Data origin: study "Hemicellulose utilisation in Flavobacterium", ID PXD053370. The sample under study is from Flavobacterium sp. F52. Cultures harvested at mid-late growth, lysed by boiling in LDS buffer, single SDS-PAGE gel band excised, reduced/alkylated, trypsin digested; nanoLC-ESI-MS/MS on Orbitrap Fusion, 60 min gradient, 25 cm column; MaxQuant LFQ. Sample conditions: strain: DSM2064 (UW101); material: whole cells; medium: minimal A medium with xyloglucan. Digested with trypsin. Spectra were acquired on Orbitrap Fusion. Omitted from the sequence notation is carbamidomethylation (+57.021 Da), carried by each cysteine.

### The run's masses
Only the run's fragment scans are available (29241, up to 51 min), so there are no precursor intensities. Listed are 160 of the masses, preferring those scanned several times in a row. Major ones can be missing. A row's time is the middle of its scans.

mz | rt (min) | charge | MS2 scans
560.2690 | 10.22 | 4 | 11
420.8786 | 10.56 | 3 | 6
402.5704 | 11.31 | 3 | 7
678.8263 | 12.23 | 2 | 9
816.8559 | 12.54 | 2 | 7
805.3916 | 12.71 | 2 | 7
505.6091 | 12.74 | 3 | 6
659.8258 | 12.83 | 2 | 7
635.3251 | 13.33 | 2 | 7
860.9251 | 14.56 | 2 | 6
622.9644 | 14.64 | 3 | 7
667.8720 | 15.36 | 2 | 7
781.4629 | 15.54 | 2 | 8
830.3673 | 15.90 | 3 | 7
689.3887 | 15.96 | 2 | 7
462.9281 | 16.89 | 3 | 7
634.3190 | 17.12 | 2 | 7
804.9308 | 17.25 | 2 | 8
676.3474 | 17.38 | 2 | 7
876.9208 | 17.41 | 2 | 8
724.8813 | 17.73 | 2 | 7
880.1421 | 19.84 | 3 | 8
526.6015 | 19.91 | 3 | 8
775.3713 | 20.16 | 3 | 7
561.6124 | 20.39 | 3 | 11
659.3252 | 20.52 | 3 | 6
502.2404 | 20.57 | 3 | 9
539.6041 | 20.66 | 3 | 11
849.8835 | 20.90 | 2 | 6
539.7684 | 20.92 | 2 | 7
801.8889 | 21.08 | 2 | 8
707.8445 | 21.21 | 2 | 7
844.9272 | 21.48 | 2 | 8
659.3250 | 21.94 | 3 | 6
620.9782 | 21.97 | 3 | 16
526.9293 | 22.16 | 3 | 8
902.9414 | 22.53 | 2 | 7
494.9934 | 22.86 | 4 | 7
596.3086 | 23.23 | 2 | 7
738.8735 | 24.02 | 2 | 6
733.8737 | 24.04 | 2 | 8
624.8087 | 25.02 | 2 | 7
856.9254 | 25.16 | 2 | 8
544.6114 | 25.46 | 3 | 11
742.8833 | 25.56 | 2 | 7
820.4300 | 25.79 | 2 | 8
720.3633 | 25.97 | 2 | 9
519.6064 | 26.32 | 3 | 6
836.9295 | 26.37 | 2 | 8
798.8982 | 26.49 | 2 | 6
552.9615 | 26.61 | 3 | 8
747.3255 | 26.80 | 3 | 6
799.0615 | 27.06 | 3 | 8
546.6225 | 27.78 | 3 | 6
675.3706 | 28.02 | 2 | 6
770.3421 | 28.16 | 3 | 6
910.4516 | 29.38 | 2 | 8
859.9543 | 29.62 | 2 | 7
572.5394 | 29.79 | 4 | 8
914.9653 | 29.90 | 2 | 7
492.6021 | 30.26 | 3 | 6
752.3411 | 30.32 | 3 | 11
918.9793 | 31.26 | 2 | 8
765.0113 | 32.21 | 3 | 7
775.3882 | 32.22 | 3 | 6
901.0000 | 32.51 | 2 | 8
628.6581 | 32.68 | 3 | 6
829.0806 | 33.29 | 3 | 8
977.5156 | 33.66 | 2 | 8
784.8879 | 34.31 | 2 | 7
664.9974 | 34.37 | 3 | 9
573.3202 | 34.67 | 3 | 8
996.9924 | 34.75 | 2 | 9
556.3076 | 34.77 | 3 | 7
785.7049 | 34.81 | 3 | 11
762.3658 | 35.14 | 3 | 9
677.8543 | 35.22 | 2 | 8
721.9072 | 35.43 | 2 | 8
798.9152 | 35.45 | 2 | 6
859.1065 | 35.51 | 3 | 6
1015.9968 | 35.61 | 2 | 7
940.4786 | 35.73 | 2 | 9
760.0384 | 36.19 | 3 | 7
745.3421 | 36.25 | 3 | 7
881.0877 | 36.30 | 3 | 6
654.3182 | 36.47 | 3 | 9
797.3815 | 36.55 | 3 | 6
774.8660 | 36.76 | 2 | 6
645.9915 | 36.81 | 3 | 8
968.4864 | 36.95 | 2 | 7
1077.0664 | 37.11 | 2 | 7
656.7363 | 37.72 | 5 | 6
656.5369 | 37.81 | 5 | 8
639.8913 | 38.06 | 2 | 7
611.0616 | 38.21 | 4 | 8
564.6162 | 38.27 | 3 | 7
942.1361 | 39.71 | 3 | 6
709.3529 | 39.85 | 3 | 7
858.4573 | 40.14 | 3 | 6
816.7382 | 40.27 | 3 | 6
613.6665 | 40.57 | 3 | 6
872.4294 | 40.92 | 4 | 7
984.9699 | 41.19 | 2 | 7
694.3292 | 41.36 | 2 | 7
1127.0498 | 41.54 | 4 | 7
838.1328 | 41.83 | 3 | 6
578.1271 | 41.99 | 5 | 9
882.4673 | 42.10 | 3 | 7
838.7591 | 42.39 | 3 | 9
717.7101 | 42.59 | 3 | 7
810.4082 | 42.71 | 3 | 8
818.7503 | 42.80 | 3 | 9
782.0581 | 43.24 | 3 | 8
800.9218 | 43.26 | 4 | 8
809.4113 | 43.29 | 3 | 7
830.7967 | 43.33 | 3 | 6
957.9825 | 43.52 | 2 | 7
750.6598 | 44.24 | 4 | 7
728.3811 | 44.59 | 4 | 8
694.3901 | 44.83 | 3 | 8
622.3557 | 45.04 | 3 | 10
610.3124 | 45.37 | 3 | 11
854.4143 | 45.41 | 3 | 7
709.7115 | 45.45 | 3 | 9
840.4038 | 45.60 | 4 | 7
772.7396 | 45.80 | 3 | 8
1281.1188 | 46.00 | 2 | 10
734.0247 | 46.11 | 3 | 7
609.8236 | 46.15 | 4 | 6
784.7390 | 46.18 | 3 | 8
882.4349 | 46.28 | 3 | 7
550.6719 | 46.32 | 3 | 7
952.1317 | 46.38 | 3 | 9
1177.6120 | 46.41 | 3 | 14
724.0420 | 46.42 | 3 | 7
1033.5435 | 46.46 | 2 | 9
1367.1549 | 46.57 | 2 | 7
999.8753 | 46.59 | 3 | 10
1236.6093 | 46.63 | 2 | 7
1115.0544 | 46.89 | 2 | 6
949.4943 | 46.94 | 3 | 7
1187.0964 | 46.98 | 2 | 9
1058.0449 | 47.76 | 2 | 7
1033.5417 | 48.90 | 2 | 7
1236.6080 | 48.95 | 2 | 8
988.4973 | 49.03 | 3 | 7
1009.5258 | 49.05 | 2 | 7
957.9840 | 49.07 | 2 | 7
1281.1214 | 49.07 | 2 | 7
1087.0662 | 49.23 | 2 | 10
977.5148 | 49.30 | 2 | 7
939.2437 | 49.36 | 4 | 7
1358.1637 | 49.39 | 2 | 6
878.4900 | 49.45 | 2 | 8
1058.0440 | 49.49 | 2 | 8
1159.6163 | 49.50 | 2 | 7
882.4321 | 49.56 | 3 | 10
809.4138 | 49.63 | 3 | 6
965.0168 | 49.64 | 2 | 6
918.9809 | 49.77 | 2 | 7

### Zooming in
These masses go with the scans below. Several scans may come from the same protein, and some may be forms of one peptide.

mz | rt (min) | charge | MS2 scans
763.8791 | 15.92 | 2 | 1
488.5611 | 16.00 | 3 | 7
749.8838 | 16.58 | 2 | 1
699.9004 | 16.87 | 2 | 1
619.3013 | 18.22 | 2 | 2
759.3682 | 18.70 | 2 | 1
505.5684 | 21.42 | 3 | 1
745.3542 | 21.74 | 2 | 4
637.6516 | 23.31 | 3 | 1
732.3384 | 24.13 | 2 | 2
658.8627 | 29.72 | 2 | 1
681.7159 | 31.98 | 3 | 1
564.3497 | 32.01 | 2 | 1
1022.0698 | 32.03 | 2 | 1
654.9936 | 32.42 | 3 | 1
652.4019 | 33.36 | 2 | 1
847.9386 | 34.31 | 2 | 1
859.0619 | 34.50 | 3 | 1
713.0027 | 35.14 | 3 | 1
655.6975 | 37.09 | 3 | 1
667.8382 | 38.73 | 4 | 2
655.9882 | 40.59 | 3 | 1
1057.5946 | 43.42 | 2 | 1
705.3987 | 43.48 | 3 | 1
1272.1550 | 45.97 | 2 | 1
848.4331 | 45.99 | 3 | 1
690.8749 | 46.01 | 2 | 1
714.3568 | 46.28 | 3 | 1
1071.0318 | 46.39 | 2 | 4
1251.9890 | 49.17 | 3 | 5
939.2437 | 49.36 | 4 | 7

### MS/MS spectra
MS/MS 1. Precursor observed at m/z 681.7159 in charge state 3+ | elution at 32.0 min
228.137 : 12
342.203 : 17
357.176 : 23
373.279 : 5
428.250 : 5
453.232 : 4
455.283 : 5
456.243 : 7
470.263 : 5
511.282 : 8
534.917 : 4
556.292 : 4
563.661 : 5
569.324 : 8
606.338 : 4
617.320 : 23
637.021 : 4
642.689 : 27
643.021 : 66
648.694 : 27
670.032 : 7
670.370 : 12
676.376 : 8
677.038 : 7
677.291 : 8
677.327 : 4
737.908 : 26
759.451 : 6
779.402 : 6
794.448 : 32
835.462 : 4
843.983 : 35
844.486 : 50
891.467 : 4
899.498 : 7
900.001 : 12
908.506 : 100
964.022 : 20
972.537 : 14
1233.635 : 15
Assignments:
y3 +ILK	373.279
y6 +KEE	759.451
y8++ +FD	511.282
y10 +PD	1233.635
y10++	617.320
y12++ +IK	737.908
y13++ +I	794.448
y14++ +V	843.983
y15++ +E	908.506
y16++ +Q	972.537
y16+++	648.694
b2 +VQ	228.137
b3 +E	357.176
b4 +V	456.243
b5 +I	569.324
y14-NH3++	835.462
y15-H2O++	899.498
y15-NH3++	900.001
y16-NH3++	964.022
a4	428.250
internal EVI	342.203
internal EVII	455.283
y14++ M+1	844.486
Sequence: VQEVIIKPDFDKEEILK 0.99

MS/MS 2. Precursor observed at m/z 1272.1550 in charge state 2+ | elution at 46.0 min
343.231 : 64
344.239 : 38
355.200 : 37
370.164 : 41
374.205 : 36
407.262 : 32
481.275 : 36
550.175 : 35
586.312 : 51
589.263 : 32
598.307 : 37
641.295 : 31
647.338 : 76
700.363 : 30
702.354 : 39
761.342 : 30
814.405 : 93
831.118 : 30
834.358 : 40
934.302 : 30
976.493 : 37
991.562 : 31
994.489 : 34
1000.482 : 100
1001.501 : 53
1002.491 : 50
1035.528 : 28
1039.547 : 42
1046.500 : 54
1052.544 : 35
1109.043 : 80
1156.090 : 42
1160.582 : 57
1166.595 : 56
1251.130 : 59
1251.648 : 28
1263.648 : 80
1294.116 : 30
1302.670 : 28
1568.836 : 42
Assignments:
y3 +PVK	343.231
y5 +EN	586.312
y6 +N	700.363
y7 +N	814.405
y8 +W	1000.482
y14	1568.836
b10	1046.500
y21-H2O++	1156.090
b5-H2O	481.275
precursor-NH3++	1263.648
Sequence: TLINGFDDVALLGTIWNNENPVK 0.90

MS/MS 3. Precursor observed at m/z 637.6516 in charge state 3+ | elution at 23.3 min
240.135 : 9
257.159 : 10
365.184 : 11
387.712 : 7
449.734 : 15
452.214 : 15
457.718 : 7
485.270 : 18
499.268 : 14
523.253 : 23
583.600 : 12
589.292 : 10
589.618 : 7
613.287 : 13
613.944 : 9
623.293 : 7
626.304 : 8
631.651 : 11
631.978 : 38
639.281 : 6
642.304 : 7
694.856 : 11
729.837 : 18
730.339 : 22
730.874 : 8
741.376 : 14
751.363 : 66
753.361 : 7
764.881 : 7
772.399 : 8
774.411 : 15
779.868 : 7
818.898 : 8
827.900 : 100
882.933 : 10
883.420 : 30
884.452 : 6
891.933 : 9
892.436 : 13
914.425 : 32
Assignments:
y3 +MSK	365.184
y4 +S	452.214
y5 +A	523.253
y7 +DL	751.363
y8 +Y	914.425
y8++	457.718
y13++	729.837
y15++ +PV	827.900
y16++ +Q	891.933
b2 +KQ	257.159
b8++	449.734
b9++ +V	499.268
b12++ +YDL	694.856
b16++	882.933
y15-H2O++	818.898
y16-NH3++	883.420
b2-NH3	240.135
b14-H2O++	764.881
precursor-H2O+++	631.651
precursor-NH3+++	631.978
internal PVKSDD	642.304
y13++ M+1	730.339
y16++ M+1	892.436
Sequence: KQPVKSDDVYDLASMSK 0.99

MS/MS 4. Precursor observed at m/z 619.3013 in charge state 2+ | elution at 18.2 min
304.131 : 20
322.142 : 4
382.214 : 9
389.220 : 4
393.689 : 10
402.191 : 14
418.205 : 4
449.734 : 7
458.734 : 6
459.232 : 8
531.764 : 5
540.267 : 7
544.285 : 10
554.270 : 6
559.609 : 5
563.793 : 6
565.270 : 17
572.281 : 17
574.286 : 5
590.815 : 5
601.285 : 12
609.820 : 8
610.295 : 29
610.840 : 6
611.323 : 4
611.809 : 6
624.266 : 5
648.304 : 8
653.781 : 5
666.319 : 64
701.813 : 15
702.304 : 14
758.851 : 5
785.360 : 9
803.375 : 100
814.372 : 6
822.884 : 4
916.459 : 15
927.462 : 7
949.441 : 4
Assignments:
y3 +ENR	418.205
y4 +F	565.270
y5 +T	666.319
y6 +H	803.375
y6++	402.191
y7 +I	916.459
y7++	458.734
y8++ +Y	540.267
b3 +GTY	322.142
b5 +IH	572.281
b8 +TFE	949.441
y5-H2O	648.304
y6-H2O	785.360
y7-H2O++	449.734
b3-H2O	304.131
b5-H2O	554.270
a5	544.285
precursor-H2O++	610.295
Sequence: GTYIHTFENR 0.99

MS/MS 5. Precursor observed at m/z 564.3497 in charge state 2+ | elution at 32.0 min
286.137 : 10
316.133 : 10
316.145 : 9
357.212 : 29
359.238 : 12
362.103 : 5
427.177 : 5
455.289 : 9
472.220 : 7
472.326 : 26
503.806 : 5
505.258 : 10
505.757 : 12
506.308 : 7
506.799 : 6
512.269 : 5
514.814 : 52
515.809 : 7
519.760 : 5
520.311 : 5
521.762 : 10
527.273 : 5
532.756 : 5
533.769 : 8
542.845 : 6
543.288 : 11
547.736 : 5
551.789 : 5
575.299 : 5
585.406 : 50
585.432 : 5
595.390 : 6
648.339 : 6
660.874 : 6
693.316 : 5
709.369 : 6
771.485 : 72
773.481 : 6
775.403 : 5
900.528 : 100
Assignments:
y3 +AIR	359.238
y4 +I	472.326
y5 +I	585.406
y6 +W	771.485
y7 +E	900.528
y8++ +K	514.814
b3 +VKE	357.212
b4 +W	543.288
Sequence: VKEWIIAIR 0.99

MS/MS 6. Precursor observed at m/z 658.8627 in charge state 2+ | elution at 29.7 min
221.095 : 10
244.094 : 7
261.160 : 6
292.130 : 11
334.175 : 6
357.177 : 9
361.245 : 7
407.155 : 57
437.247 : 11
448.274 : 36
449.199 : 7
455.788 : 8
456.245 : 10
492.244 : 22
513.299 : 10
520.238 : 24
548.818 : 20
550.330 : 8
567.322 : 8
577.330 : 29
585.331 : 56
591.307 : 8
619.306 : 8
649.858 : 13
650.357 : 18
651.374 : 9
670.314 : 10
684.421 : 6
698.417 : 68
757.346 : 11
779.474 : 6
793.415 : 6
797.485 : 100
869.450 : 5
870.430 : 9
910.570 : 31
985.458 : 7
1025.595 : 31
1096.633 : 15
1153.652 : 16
Assignments:
y3 +LTK	361.245
y4 +S	448.274
y5 +H	585.331
y6 +I	698.417
y7 +V	797.485
y8 +I	910.570
y8++	455.788
y9 +D	1025.595
y9++	513.299
y10 +A	1096.633
y10++	548.818
y11 +G	1153.652
y11++	577.330
b3 +YGA	292.130
b4 +D	407.155
b5 +I	520.238
b6 +V	619.306
b8 +IH	869.450
y5-H2O	567.322
y7-H2O	779.474
a5	492.244
a6	591.307
precursor-H2O++	649.858
internal GAD	244.094
internal GADI	357.177
internal VIHS	437.247
precursor-H2O++ M+1	650.357
Sequence: YGADIVIHSLTK 0.99
Protein: Methionine gamma-lyase (mdeA, A0AAC9GHG5, Flavobacterium anhuiense)
Apparently also in the isolation window: GYLDLSSSYTGR (2+), giving b3 334.175, b4 449.199, y6 670.314, y7 757.346, y8 870.430, y9 985.458

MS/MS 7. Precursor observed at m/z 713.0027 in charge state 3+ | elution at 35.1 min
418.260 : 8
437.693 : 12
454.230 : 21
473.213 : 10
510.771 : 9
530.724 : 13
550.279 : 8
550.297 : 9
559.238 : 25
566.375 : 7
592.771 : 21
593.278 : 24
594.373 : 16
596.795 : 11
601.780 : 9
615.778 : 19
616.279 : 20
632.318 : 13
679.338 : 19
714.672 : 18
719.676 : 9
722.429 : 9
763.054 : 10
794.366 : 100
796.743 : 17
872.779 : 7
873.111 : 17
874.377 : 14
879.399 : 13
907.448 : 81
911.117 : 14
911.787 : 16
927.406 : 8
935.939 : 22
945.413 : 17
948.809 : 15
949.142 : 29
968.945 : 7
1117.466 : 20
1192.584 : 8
Assignments: no ion series assigned
Sequence: not identified

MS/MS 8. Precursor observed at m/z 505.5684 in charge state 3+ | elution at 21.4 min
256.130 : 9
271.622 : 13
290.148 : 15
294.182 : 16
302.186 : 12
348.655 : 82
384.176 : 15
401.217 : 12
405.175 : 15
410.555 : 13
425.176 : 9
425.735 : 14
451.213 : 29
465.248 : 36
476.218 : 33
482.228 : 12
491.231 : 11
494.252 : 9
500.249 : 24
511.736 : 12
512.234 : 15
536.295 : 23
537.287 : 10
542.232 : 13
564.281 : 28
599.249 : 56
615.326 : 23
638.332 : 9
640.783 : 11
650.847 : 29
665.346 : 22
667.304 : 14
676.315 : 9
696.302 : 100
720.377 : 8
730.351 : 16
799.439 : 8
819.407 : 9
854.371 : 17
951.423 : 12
Assignments: no ion series assigned
Sequence: no reliable match

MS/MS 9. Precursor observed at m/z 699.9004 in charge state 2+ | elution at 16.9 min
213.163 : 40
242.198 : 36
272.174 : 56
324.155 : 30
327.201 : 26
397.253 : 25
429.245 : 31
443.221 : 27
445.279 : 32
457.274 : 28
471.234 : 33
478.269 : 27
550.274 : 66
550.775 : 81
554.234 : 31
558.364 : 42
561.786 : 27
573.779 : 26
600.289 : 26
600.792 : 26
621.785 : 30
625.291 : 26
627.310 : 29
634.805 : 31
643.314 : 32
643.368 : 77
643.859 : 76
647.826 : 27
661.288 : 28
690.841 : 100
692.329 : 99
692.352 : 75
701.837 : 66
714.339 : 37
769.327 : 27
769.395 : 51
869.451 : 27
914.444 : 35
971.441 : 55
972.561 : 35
Assignments:
y4	445.279
y5 +I	558.364
y11++	643.368
b5	600.289
Sequence: LKNEDQIIVAQK 0.90

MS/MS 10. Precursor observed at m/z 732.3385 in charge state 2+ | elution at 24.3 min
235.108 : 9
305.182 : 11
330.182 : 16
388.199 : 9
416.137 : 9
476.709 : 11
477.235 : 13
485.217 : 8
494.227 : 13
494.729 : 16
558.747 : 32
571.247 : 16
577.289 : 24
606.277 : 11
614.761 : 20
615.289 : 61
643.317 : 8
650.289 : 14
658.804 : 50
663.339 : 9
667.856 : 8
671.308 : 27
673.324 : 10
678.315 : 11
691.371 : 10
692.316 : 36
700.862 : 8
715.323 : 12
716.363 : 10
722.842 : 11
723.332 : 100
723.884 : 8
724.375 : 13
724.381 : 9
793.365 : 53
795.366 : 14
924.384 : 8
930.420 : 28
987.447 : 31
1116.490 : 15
Assignments:
y3 +SAK	305.182
y6 +NTG	577.289
y7 +D	692.316
y8 +T	793.365
y9 +H	930.420
y10 +G	987.447
y10++	494.227
y11 +E	1116.490
y11++	558.747
y12++ +I	615.289
y13++ +S	658.804
b2 +FS	235.108
b4 +IE	477.235
b6 +GH	671.308
y10-H2O++	485.217
y12-H2O++	606.277
b3-H2O	330.182
b11-H2O++	571.247
b12-H2O++	614.761
b13-H2O++	650.289
a6	643.317
precursor-H2O++	723.332
y10++ M+1	494.729
Sequence: FSIEGHTDNTGSAK 0.99

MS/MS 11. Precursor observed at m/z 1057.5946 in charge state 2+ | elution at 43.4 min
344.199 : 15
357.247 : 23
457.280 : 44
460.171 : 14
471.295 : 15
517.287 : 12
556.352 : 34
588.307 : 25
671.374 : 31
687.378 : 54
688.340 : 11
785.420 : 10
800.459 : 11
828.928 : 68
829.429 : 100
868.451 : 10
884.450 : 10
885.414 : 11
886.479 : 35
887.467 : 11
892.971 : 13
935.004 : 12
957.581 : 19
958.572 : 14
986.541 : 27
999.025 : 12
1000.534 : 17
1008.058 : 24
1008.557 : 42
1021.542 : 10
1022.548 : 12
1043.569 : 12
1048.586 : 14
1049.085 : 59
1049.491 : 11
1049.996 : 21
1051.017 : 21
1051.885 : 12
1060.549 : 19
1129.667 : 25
Assignments:
y3 +PIK	357.247
y4 +N	471.295
y8	957.581
y10 +AT	1129.667
y18++	1008.058
b3 +VPF	344.199
b4 +I	457.280
b5 +V	556.352
b6 +D	671.374
b7 +N	785.420
b8 +T	886.479
b8-H2O	868.451
precursor-H2O++	1048.586
precursor-NH3++	1049.085
y18++ M+1	1008.557
Sequence: VPFIVDNTVATPYLLNPIK 0.99
Protein: Methionine gamma-lyase (mdeA, A0AAC9GHG5, Flavobacterium anhuiense)

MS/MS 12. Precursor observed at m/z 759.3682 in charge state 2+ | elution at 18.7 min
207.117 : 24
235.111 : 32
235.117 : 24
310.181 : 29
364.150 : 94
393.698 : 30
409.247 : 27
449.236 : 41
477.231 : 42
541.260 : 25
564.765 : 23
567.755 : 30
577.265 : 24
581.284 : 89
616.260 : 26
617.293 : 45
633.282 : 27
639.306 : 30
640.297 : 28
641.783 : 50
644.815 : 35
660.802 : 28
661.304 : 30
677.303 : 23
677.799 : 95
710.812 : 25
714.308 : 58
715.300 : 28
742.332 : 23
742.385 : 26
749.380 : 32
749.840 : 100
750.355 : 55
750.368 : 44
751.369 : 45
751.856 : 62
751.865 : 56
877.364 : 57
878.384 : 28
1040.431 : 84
Assignments:
y6++	393.698
y9++ +FVE	581.284
precursor-H2O++	750.368
Sequence: VAADFVEERPNDR 0.60 / other 0.40
Protein: Ca-activated chloride channel family protein (BB050_01843, A0AAC9CZV9, Flavobacterium anhuiense), if the peptide is right
Apparently also in the isolation window: YAEIYYEHEDGK (2+), giving b3 364.150, b4 477.231, b5 640.297, y6 714.308, y7 877.364, y8 1040.431

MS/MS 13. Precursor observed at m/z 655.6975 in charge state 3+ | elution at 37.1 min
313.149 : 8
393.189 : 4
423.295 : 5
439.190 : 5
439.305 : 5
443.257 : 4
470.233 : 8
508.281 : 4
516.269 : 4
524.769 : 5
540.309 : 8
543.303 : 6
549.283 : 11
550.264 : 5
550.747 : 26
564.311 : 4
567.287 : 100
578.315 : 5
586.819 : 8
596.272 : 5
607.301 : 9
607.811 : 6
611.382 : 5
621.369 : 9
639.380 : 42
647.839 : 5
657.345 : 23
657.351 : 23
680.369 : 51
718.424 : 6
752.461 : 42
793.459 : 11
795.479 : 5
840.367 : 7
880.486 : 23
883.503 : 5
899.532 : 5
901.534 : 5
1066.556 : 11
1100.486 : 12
Assignments:
y4	470.233
y5 +P	567.287
y6 +L	680.369
y7 +I	793.459
y8 +S	880.486
y10 +GE	1066.556
b5	540.309
b6 +V	639.380
b7 +I	752.461
b8 +F	899.532
b10++ +GE	543.303
b11++ +S	586.819
y5-H2O	549.283
y5-NH3	550.264
y10-H2O++	524.769
b3-NH3	313.149
b6-H2O	621.369
a6	611.382
internal PLVI	423.295
Sequence: NSKPLVIFGESILPGEHK 0.99

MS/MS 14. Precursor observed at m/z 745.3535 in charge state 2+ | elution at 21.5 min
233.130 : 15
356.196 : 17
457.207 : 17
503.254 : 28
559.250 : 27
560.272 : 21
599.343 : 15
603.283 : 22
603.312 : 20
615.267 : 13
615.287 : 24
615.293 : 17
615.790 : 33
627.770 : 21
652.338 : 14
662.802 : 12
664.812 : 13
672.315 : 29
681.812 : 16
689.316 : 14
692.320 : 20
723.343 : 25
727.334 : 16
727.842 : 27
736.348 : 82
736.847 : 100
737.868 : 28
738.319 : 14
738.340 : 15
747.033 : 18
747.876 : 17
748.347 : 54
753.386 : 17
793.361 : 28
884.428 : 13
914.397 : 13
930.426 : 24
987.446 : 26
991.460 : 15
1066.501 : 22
Assignments:
y7	692.320
y8 +T	793.361
y9 +H	930.426
y10 +G	987.446
y12++ +IE	615.293
b4	503.254
b5 +G	560.272
b8++ +HTD	457.207
b3-H2O	356.196
b12-H2O++	627.770
a2	233.130
precursor-H2O++	736.348
precursor-NH3++	736.847
Sequence: [Delta:H(2)C(2)]-FSIEGHTDNTGSAK 0.35 / other 0.65

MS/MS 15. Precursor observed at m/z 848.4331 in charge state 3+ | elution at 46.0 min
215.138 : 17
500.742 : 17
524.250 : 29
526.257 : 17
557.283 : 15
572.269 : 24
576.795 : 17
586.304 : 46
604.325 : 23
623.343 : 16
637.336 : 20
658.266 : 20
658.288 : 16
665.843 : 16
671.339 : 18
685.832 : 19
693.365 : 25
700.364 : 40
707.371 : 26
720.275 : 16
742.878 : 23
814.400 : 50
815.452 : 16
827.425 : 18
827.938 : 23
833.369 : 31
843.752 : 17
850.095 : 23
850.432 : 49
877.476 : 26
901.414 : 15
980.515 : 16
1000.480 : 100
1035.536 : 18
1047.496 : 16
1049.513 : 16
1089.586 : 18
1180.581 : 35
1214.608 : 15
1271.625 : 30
Same neutral mass as scan 2, in a different charge state and at about the same time. The peaks in common include scan 2's y6, y7 and y8.
Assignments:
y6	700.364
y7 +N	814.400
y8 +W	1000.480
y8++	500.742
y9++ +I	557.283
y10 +T	1214.608
y11 +G	1271.625
b2 +TL	215.138
Sequence: TLINGFDDVALLGTIWNNENPVK 0.90

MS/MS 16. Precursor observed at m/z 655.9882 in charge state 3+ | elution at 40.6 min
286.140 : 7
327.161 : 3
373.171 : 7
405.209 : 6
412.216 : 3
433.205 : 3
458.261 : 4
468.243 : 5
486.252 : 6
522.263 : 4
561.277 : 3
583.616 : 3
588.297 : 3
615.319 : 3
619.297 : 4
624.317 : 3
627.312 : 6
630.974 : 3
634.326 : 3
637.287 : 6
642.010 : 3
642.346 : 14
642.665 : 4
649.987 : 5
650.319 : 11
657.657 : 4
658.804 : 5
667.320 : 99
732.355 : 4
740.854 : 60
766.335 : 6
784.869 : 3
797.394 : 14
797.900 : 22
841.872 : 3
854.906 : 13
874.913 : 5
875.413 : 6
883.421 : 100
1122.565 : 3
Assignments:
y4	522.263
y5 +D	637.287
y6 +E	766.335
y9++ +NLK	561.277
y11++ +PD	667.320
y12++ +F	740.854
y13++ +L	797.394
y14++ +D	854.906
y15++ +G	883.421
b4	373.171
b5 +L	486.252
y11-NH3++	658.804
y15-NH3++	874.913
b5-H2O	468.243
a5	458.261
precursor-H2O+++	649.987
precursor-NH3+++	650.319
internal LGD	286.140
internal GDLF	433.205
y13++ M+1	797.900
y15-NH3++ M+1	875.413
Sequence: SLGDLFPDNLKEDFAER 0.99

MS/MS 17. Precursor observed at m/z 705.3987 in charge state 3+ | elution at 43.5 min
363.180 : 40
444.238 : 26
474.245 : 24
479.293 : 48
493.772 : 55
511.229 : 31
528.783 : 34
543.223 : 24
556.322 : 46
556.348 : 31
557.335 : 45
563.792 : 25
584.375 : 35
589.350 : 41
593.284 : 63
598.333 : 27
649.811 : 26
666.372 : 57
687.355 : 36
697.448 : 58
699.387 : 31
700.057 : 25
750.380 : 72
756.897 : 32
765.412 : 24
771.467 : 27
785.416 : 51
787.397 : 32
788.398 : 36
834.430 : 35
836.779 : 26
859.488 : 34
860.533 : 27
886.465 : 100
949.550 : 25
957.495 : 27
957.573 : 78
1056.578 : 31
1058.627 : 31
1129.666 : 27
Same neutral mass as scan 11, in a different charge state and at about the same time. The peaks in common include scan 11's b5, b7, b8, y8 and y10.
Assignments:
y5	584.375
y6 +L	697.448
y7 +Y	860.533
y8 +P	957.573
y8++	479.293
y9 +T	1058.627
y10 +A	1129.666
b5	556.348
b7 +DN	785.416
b8 +T	886.465
b10 +VA	1056.578
y10-H2O++	556.322
precursor-H2O+++	699.387
Sequence: VPFIVDNTVATPYLLNPIK 0.99
Protein: Methionine gamma-lyase (mdeA, A0AAC9GHG5, Flavobacterium anhuiense)

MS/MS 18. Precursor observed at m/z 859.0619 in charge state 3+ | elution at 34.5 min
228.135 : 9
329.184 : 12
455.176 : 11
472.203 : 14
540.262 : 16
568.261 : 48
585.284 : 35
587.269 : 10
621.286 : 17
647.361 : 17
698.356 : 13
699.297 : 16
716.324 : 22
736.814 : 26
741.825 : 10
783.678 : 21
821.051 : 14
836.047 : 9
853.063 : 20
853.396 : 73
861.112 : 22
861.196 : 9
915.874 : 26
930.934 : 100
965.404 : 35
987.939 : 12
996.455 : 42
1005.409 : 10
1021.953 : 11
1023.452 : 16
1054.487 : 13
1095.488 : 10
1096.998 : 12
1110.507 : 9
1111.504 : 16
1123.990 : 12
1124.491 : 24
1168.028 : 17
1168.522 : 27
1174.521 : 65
Assignments: no ion series assigned
Sequence: no confident match

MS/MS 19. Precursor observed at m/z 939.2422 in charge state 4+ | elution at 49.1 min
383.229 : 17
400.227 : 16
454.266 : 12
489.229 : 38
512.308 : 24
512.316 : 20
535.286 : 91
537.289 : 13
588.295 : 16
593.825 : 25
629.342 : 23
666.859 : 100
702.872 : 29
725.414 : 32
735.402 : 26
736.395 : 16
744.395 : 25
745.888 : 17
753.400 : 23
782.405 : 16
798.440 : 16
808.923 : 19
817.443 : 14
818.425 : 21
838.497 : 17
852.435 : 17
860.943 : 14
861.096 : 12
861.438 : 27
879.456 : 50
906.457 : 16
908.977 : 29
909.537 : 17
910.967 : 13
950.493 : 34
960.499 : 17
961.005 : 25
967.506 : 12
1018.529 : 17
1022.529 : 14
Assignments:
y5	535.286
y7 +TV	735.402
y9 +GS	879.456
y10 +A	950.493
y14++	666.859
y19++	910.967
y20++ +V	960.499
b5	512.308
b7 +NV	725.414
b8 +I	838.497
b9 +A	909.537
y9-H2O	861.438
internal PTIA	383.229
internal PTIAA	454.266
y20++ M+1	961.005
Sequence: IIDGLNVIANYAFTESIVTSSNVPTIAAGSTVPGYAK 0.90

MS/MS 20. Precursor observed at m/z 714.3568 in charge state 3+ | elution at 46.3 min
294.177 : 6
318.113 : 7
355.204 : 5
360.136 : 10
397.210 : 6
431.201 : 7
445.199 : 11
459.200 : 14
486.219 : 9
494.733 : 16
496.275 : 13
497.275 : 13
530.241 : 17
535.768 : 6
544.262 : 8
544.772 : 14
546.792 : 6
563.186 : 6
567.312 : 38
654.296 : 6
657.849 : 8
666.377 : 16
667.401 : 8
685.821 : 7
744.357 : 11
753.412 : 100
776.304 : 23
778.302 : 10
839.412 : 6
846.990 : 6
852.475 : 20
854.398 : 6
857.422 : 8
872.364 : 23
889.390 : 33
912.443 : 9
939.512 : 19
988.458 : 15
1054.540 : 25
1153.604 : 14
Assignments:
y2 +FK	294.177
y4 +TT	496.275
y5 +A	567.312
y6 +V	666.377
y7 +S	753.412
y8 +V	852.475
y9 +S	939.512
y10 +D	1054.540
y11 +V	1153.604
b3 +MNN	360.136
b4 +V	459.200
b5 +A	530.241
b7 +MD	776.304
b8 +I	889.390
b9 +V	988.458
b8-NH3	872.364
internal AMD	318.113
Sequence: MNNVAMDIVVDSVSVATTFK 0.99

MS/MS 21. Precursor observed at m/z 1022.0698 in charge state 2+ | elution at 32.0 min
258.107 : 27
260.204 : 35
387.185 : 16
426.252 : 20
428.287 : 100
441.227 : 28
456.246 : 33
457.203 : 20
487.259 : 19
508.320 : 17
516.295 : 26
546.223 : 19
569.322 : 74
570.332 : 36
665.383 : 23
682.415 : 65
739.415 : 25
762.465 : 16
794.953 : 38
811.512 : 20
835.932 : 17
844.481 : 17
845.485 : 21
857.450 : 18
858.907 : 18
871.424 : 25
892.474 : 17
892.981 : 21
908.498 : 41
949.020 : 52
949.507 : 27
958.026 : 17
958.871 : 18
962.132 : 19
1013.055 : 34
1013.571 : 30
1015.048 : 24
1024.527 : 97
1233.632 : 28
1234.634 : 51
Same neutral mass as scan 1, at another charge and at about the same time. Shared peaks include scan 1's b4, b5, y10 and y15++.
Assignments:
y10	1233.632
y15++	908.498
b4	456.246
b5 +I	569.322
b6 +I	682.415
b14++	835.932
b15++ +I	892.474
b16++ +L	949.020
y7-NH3	857.450
b6-NH3	665.383
precursor-H2O++	1013.055
precursor-NH3++	1013.571
internal KEE	387.185
b15++ M+1	892.981
Sequence: VQEVIIKPDFDKEEILK 0.95

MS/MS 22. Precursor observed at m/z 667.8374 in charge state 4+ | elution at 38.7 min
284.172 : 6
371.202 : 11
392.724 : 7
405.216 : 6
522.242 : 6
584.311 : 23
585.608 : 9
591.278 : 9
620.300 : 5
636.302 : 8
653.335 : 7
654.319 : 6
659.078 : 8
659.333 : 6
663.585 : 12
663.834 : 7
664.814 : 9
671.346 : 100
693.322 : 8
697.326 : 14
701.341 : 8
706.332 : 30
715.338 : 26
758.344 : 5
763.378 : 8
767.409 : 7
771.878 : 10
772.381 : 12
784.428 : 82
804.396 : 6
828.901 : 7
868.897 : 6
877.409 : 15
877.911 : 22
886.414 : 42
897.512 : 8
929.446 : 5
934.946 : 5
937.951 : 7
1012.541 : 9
Assignments:
y2 +HK	284.172
y3 +S	371.202
y5 +NV	584.311
y6 +S	671.346
y7 +L	784.428
y8 +L	897.512
y9 +D	1012.541
y22+++	804.396
b3 +EKF	405.216
b5 +TN	620.300
b8 +ATH	929.446
b11++ +NLD	636.302
b12++ +G	664.814
b13++ +T	715.338
b14++ +L	771.878
b15++ +N	828.901
b16++ +D	886.414
b16+++	591.278
y6-H2O	653.335
y6-NH3	654.319
y7-NH3	767.409
b13-H2O++	706.332
b16-H2O++	877.409
precursor-NH3++++	663.585
precursor-NH3++++ M+1	663.834
b14++ M+1	772.381
b16-H2O++ M+1	877.911
Sequence: EKFTNATHNLDGTLNDLLSNVSHK 0.99

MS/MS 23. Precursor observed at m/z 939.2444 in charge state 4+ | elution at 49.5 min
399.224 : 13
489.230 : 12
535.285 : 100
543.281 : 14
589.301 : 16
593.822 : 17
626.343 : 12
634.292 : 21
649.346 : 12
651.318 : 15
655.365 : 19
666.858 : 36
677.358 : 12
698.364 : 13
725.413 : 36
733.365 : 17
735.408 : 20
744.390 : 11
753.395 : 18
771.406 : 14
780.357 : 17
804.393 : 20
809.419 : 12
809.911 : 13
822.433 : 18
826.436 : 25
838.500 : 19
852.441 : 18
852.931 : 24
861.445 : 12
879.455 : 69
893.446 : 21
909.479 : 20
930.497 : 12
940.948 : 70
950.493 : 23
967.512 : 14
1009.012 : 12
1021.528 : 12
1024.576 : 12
Same precursor as scan 19 and at about the same time. Shared peaks include that scan's b7, b8, y5, y7, y9, y10 and y14++.
Assignments:
y5	535.285
y7 +TV	735.408
y8 +S	822.433
y9 +G	879.455
y10 +A	950.493
y11 +A	1021.528
y14++ +PTI	666.858
b4	399.224
b6 +LN	626.343
b7 +V	725.413
b8 +I	838.500
y9-H2O	861.445
Sequence: IIDGLNVIANYAFTESIVTSSNVPTIAAGSTVPGYAK 0.90

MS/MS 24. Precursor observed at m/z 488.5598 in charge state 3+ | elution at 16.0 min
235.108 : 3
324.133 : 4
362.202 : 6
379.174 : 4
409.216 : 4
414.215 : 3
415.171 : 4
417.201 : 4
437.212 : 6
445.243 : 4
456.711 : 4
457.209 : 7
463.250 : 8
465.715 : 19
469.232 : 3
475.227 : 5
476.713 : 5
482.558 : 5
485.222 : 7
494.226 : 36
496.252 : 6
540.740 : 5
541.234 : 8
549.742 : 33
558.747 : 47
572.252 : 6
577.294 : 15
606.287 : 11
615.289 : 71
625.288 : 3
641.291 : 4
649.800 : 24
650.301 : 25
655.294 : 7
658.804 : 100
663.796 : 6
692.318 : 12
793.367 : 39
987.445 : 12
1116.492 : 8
Same neutral mass as scan 10, in a different charge state, but 8 min earlier. Shared peaks include that scan's y7, y8, y10, y10++, y11, y11++, y12++ and y13++.
Assignments:
y4	362.202
y5 +T	463.250
y6 +N	577.294
y7 +D	692.318
y8 +T	793.367
y9++ +H	465.715
y10 +G	987.445
y10++	494.226
y11 +E	1116.492
y11++	558.747
y12++ +I	615.289
y13++ +S	658.804
b2 +FS	235.108
y5-H2O	445.243
y9-H2O++	456.711
y10-H2O++	485.222
y11-H2O++	549.742
y12-H2O++	606.287
y13-H2O++	649.800
precursor-H2O+++	482.558
internal IEGH	437.212
y13-H2O++ M+1	650.301
Sequence: FSIEGHTDNTGSAK 0.99

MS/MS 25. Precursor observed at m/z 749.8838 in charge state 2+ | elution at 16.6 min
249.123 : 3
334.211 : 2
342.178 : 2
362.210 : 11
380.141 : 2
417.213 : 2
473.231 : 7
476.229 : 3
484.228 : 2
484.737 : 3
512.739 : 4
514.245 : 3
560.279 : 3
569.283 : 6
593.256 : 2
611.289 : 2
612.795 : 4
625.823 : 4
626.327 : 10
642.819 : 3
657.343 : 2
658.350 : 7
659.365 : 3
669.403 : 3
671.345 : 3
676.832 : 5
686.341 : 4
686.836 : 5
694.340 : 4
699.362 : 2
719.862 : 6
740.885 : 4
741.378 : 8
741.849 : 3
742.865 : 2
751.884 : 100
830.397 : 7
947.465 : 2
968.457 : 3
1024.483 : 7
Assignments:
y5	473.231
y7 +GK	658.350
y9 +GD	830.397
y10++ +H	484.228
y11 +G	1024.483
y11++	512.739
y12++ +I	569.283
y13++ +L	625.823
y14++ +F	699.362
b2 +TF	249.123
b3 +L	362.210
b14++	676.832
y12-H2O++	560.279
a3	334.211
precursor-H2O++	740.885
precursor-NH3++	741.378
Sequence: TFLIGHGDGKGPGDK 0.99
Protein: Metallophosphoesterase (NU08_1606, A0A444W0U3, Flavobacterium anhuiense)

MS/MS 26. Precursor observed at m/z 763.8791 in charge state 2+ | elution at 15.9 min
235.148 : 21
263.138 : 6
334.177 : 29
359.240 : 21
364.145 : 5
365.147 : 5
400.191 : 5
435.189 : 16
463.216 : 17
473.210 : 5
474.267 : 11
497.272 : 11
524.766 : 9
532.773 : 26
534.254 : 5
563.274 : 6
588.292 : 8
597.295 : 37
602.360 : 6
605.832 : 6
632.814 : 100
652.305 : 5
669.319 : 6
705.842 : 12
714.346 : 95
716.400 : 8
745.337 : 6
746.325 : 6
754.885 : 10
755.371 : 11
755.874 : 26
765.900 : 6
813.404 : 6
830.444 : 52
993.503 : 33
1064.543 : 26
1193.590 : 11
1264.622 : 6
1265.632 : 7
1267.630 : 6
Assignments:
y3 +AIR	359.240
y4 +D	474.267
y5 +K	602.360
y6 +N	716.400
y7 +N	830.444
y8 +Y	993.503
y9 +A	1064.543
y9++	532.773
y10 +E	1193.590
y10++	597.295
y11 +A	1264.622
y11++	632.814
y12++ +Y	714.346
b2 +VY	263.138
b3 +A	334.177
b4 +E	463.216
b5 +A	534.254
y10-H2O++	588.292
precursor-NH3++	755.371
internal YAE	364.145
internal YAEA	435.189
y11 M+1	1265.632
Sequence: VYAEAYNNKDAIR 0.99

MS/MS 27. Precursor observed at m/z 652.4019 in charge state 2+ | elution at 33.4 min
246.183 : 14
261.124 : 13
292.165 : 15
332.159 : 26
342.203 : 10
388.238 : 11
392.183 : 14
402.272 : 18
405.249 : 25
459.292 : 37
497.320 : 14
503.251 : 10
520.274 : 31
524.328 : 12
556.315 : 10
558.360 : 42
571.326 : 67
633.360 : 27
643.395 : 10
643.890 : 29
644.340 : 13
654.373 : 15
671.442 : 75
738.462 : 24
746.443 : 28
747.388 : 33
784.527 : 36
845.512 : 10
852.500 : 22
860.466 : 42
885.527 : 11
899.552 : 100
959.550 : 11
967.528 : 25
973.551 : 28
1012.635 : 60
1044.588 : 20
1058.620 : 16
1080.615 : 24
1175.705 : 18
Assignments:
y2 +VK	246.183
y4 +GV	402.272
y5 +G	459.292
y6 +V	558.360
y7 +I	671.442
y8 +I	784.527
y9 +D	899.552
y10 +I	1012.635
y11 +Y	1175.705
b2 +KY	292.165
b3 +I	405.249
b4 +D	520.274
b5 +I	633.360
b6 +I	746.443
b7 +V	845.512
b9 +GG	959.550
b10 +V	1058.620
b4-NH3	503.251
precursor-H2O++	643.395
precursor-NH3++	643.890
internal IDI	342.203
internal YID	392.183
Sequence: KYIDIIVGGVVK 0.99

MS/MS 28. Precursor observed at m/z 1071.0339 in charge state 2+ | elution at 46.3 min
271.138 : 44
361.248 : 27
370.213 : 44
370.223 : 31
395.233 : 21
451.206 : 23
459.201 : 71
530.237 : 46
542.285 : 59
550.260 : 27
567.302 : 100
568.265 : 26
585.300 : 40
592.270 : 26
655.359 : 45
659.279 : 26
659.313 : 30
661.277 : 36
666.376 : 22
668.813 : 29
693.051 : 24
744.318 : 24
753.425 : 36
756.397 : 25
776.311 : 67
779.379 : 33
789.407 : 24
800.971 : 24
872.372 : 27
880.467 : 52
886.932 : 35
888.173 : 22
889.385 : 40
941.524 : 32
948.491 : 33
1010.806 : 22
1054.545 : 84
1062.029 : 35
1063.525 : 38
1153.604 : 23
Same neutral mass as scan 20, in a different charge state and at about the same time. Recurring here: scan 20's b4, b5, b7, b8, y6, y7, y10 and y11.
Assignments:
y3 +TFK	395.233
y6 +VAT	666.376
y7 +S	753.425
y10 +DSV	1054.545
y11 +V	1153.604
y18++	948.491
b4	459.201
b5 +A	530.237
b6 +M	661.277
b7 +D	776.311
b8 +I	889.385
b8-NH3	872.372
precursor-H2O++	1062.029
Sequence: MNNVAMDIVVDSVSVATTFK 0.99

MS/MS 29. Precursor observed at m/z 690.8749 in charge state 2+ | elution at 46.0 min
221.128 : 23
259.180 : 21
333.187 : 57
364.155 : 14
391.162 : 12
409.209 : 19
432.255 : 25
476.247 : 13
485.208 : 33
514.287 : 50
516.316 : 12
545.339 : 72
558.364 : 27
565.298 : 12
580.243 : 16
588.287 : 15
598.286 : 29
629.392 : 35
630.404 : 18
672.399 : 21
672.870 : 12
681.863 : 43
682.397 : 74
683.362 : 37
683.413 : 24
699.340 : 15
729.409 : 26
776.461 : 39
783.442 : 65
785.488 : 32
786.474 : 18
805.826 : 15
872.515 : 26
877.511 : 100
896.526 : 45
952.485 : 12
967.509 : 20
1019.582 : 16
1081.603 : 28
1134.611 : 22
Assignments:
y4	516.316
y5 +L	629.392
y6 +F	776.461
y7 +T	877.511
y9 +GF	1081.603
precursor-H2O++	681.863
internal GEGF	391.162
Sequence: IGEGFTFLDLLR 0.90
Apparently also in the isolation window: TFDFSLNAGLGLK (2+), giving y7 672.399, y8 785.488, y9 872.515, y10 1019.582, y11 1134.611

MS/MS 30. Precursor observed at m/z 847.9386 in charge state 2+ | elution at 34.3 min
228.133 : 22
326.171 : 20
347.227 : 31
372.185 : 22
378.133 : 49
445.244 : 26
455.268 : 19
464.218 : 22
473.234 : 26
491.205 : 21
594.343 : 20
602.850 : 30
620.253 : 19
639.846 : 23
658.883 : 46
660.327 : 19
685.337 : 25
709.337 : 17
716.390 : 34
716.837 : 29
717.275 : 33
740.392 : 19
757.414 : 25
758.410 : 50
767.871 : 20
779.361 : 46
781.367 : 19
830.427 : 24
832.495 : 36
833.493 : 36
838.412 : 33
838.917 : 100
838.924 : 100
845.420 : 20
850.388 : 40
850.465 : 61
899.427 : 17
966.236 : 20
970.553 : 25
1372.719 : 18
Assignments: no ion series assigned
Sequence: not identified

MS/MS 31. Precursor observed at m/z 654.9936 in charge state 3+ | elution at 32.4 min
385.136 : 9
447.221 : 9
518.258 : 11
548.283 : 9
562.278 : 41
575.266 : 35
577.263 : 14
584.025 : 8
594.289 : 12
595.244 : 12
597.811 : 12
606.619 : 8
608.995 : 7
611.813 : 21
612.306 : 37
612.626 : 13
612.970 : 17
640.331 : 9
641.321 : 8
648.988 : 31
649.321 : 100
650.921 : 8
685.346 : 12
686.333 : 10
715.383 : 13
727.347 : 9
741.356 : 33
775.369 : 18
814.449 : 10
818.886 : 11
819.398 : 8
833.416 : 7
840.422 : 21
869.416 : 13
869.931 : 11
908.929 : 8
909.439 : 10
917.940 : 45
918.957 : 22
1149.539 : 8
Assignments:
y4	447.221
y5 +F	594.289
y6 +F	741.356
y7 +V	840.422
y10 +N[Deamidated]GH	1149.539
y10++	575.266
y14++	775.369
y15++ +S	818.886
y16++ +T	869.416
y17++ +P	917.940
b7	715.383
b8 +V	814.449
b11++ +N[Deamidated]GH	562.278
b12++ +V	611.813
b13++ +F	685.346
b17++	908.929
y5-NH3	577.263
y17-NH3++	909.439
b6-NH3	641.321
precursor-H2O+++	648.988
precursor-NH3+++	649.321
Sequence: KPTSPFGVN[Deamidated]GHVFFANDK 0.95

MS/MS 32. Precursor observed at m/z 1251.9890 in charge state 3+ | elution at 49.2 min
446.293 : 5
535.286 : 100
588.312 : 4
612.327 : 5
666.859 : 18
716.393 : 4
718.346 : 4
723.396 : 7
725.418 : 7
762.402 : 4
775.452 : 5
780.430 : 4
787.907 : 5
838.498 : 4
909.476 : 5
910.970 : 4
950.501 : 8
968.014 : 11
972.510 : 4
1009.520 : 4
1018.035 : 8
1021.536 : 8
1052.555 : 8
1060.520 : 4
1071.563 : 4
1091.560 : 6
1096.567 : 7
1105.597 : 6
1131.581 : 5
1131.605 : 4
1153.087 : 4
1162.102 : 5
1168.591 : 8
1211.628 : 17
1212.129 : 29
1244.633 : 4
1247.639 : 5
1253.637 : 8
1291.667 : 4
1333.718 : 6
Same neutral mass as scan 23, at another charge and at about the same time. Recurring here: that scan's b7, b8, y5, y11 and y14++.
Assignments:
y5	535.286
y11	1021.536
y14++ +PTI	666.859
y15++ +V	716.393
y19++	910.970
b7	725.418
b8 +I	838.498
Sequence: IIDGLNVIANYAFTESIVTSSNVPTIAAGSTVPGYAK 0.60 / other 0.40

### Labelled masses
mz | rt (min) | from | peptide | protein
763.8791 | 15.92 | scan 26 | VYAEAYNNKDAIR | -
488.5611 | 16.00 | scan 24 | FSIEGHTDNTGSAK | -
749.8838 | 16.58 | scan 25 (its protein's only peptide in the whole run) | TFLIGHGDGKGPGDK | Metallophosphoesterase (A0A444W0U3) (rests on one peptide)
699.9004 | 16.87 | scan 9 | LKNEDQIIVAQK | -
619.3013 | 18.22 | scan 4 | GTYIHTFENR | -
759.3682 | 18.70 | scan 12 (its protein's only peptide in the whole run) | VAADFVEERPNDR (uncertain) | Ca-activated chloride channel family protein (A0AAC9CZV9), if the peptide is right (rests on one peptide)
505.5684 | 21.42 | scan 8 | unlabelled | -
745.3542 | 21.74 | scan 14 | [Delta:H(2)C(2)]-FSIEGHTDNTGSAK (only a guess) | -
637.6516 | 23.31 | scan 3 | KQPVKSDDVYDLASMSK | -
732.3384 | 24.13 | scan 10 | FSIEGHTDNTGSAK | -
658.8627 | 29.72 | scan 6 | YGADIVIHSLTK | mdeA
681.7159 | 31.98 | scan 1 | VQEVIIKPDFDKEEILK | -
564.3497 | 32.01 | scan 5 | VKEWIIAIR | -
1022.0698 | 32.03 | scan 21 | VQEVIIKPDFDKEEILK | -
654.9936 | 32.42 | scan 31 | KPTSPFGVN[Deamidated]GHVFFANDK | -
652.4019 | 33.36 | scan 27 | KYIDIIVGGVVK | -
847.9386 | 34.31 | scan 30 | unlabelled | -
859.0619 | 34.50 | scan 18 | unlabelled | -
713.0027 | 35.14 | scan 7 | unlabelled | -
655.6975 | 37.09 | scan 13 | NSKPLVIFGESILPGEHK | -
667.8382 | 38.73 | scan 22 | EKFTNATHNLDGTLNDLLSNVSHK | -
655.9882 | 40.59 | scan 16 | SLGDLFPDNLKEDFAER | -
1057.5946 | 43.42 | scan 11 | VPFIVDNTVATPYLLNPIK | mdeA
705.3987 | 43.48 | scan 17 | VPFIVDNTVATPYLLNPIK | mdeA
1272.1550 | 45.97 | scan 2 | TLINGFDDVALLGTIWNNENPVK | -
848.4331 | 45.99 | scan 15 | TLINGFDDVALLGTIWNNENPVK | -
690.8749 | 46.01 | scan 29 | IGEGFTFLDLLR | -
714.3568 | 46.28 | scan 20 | MNNVAMDIVVDSVSVATTFK | -
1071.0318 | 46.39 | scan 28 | MNNVAMDIVVDSVSVATTFK | -
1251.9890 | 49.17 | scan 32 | IIDGLNVIANYAFTESIVTSSNVPTIAAGSTVPGYAK (uncertain) | -
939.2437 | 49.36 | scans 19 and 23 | IIDGLNVIANYAFTESIVTSSNVPTIAAGSTVPGYAK | -

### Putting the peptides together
- Scans 6, 11 and 17: 2 peptides of Methionine gamma-lyase (mdeA, A0AAC9GHG5, Flavobacterium anhuiense). These scans cover residues 177-207 of its 434 residues.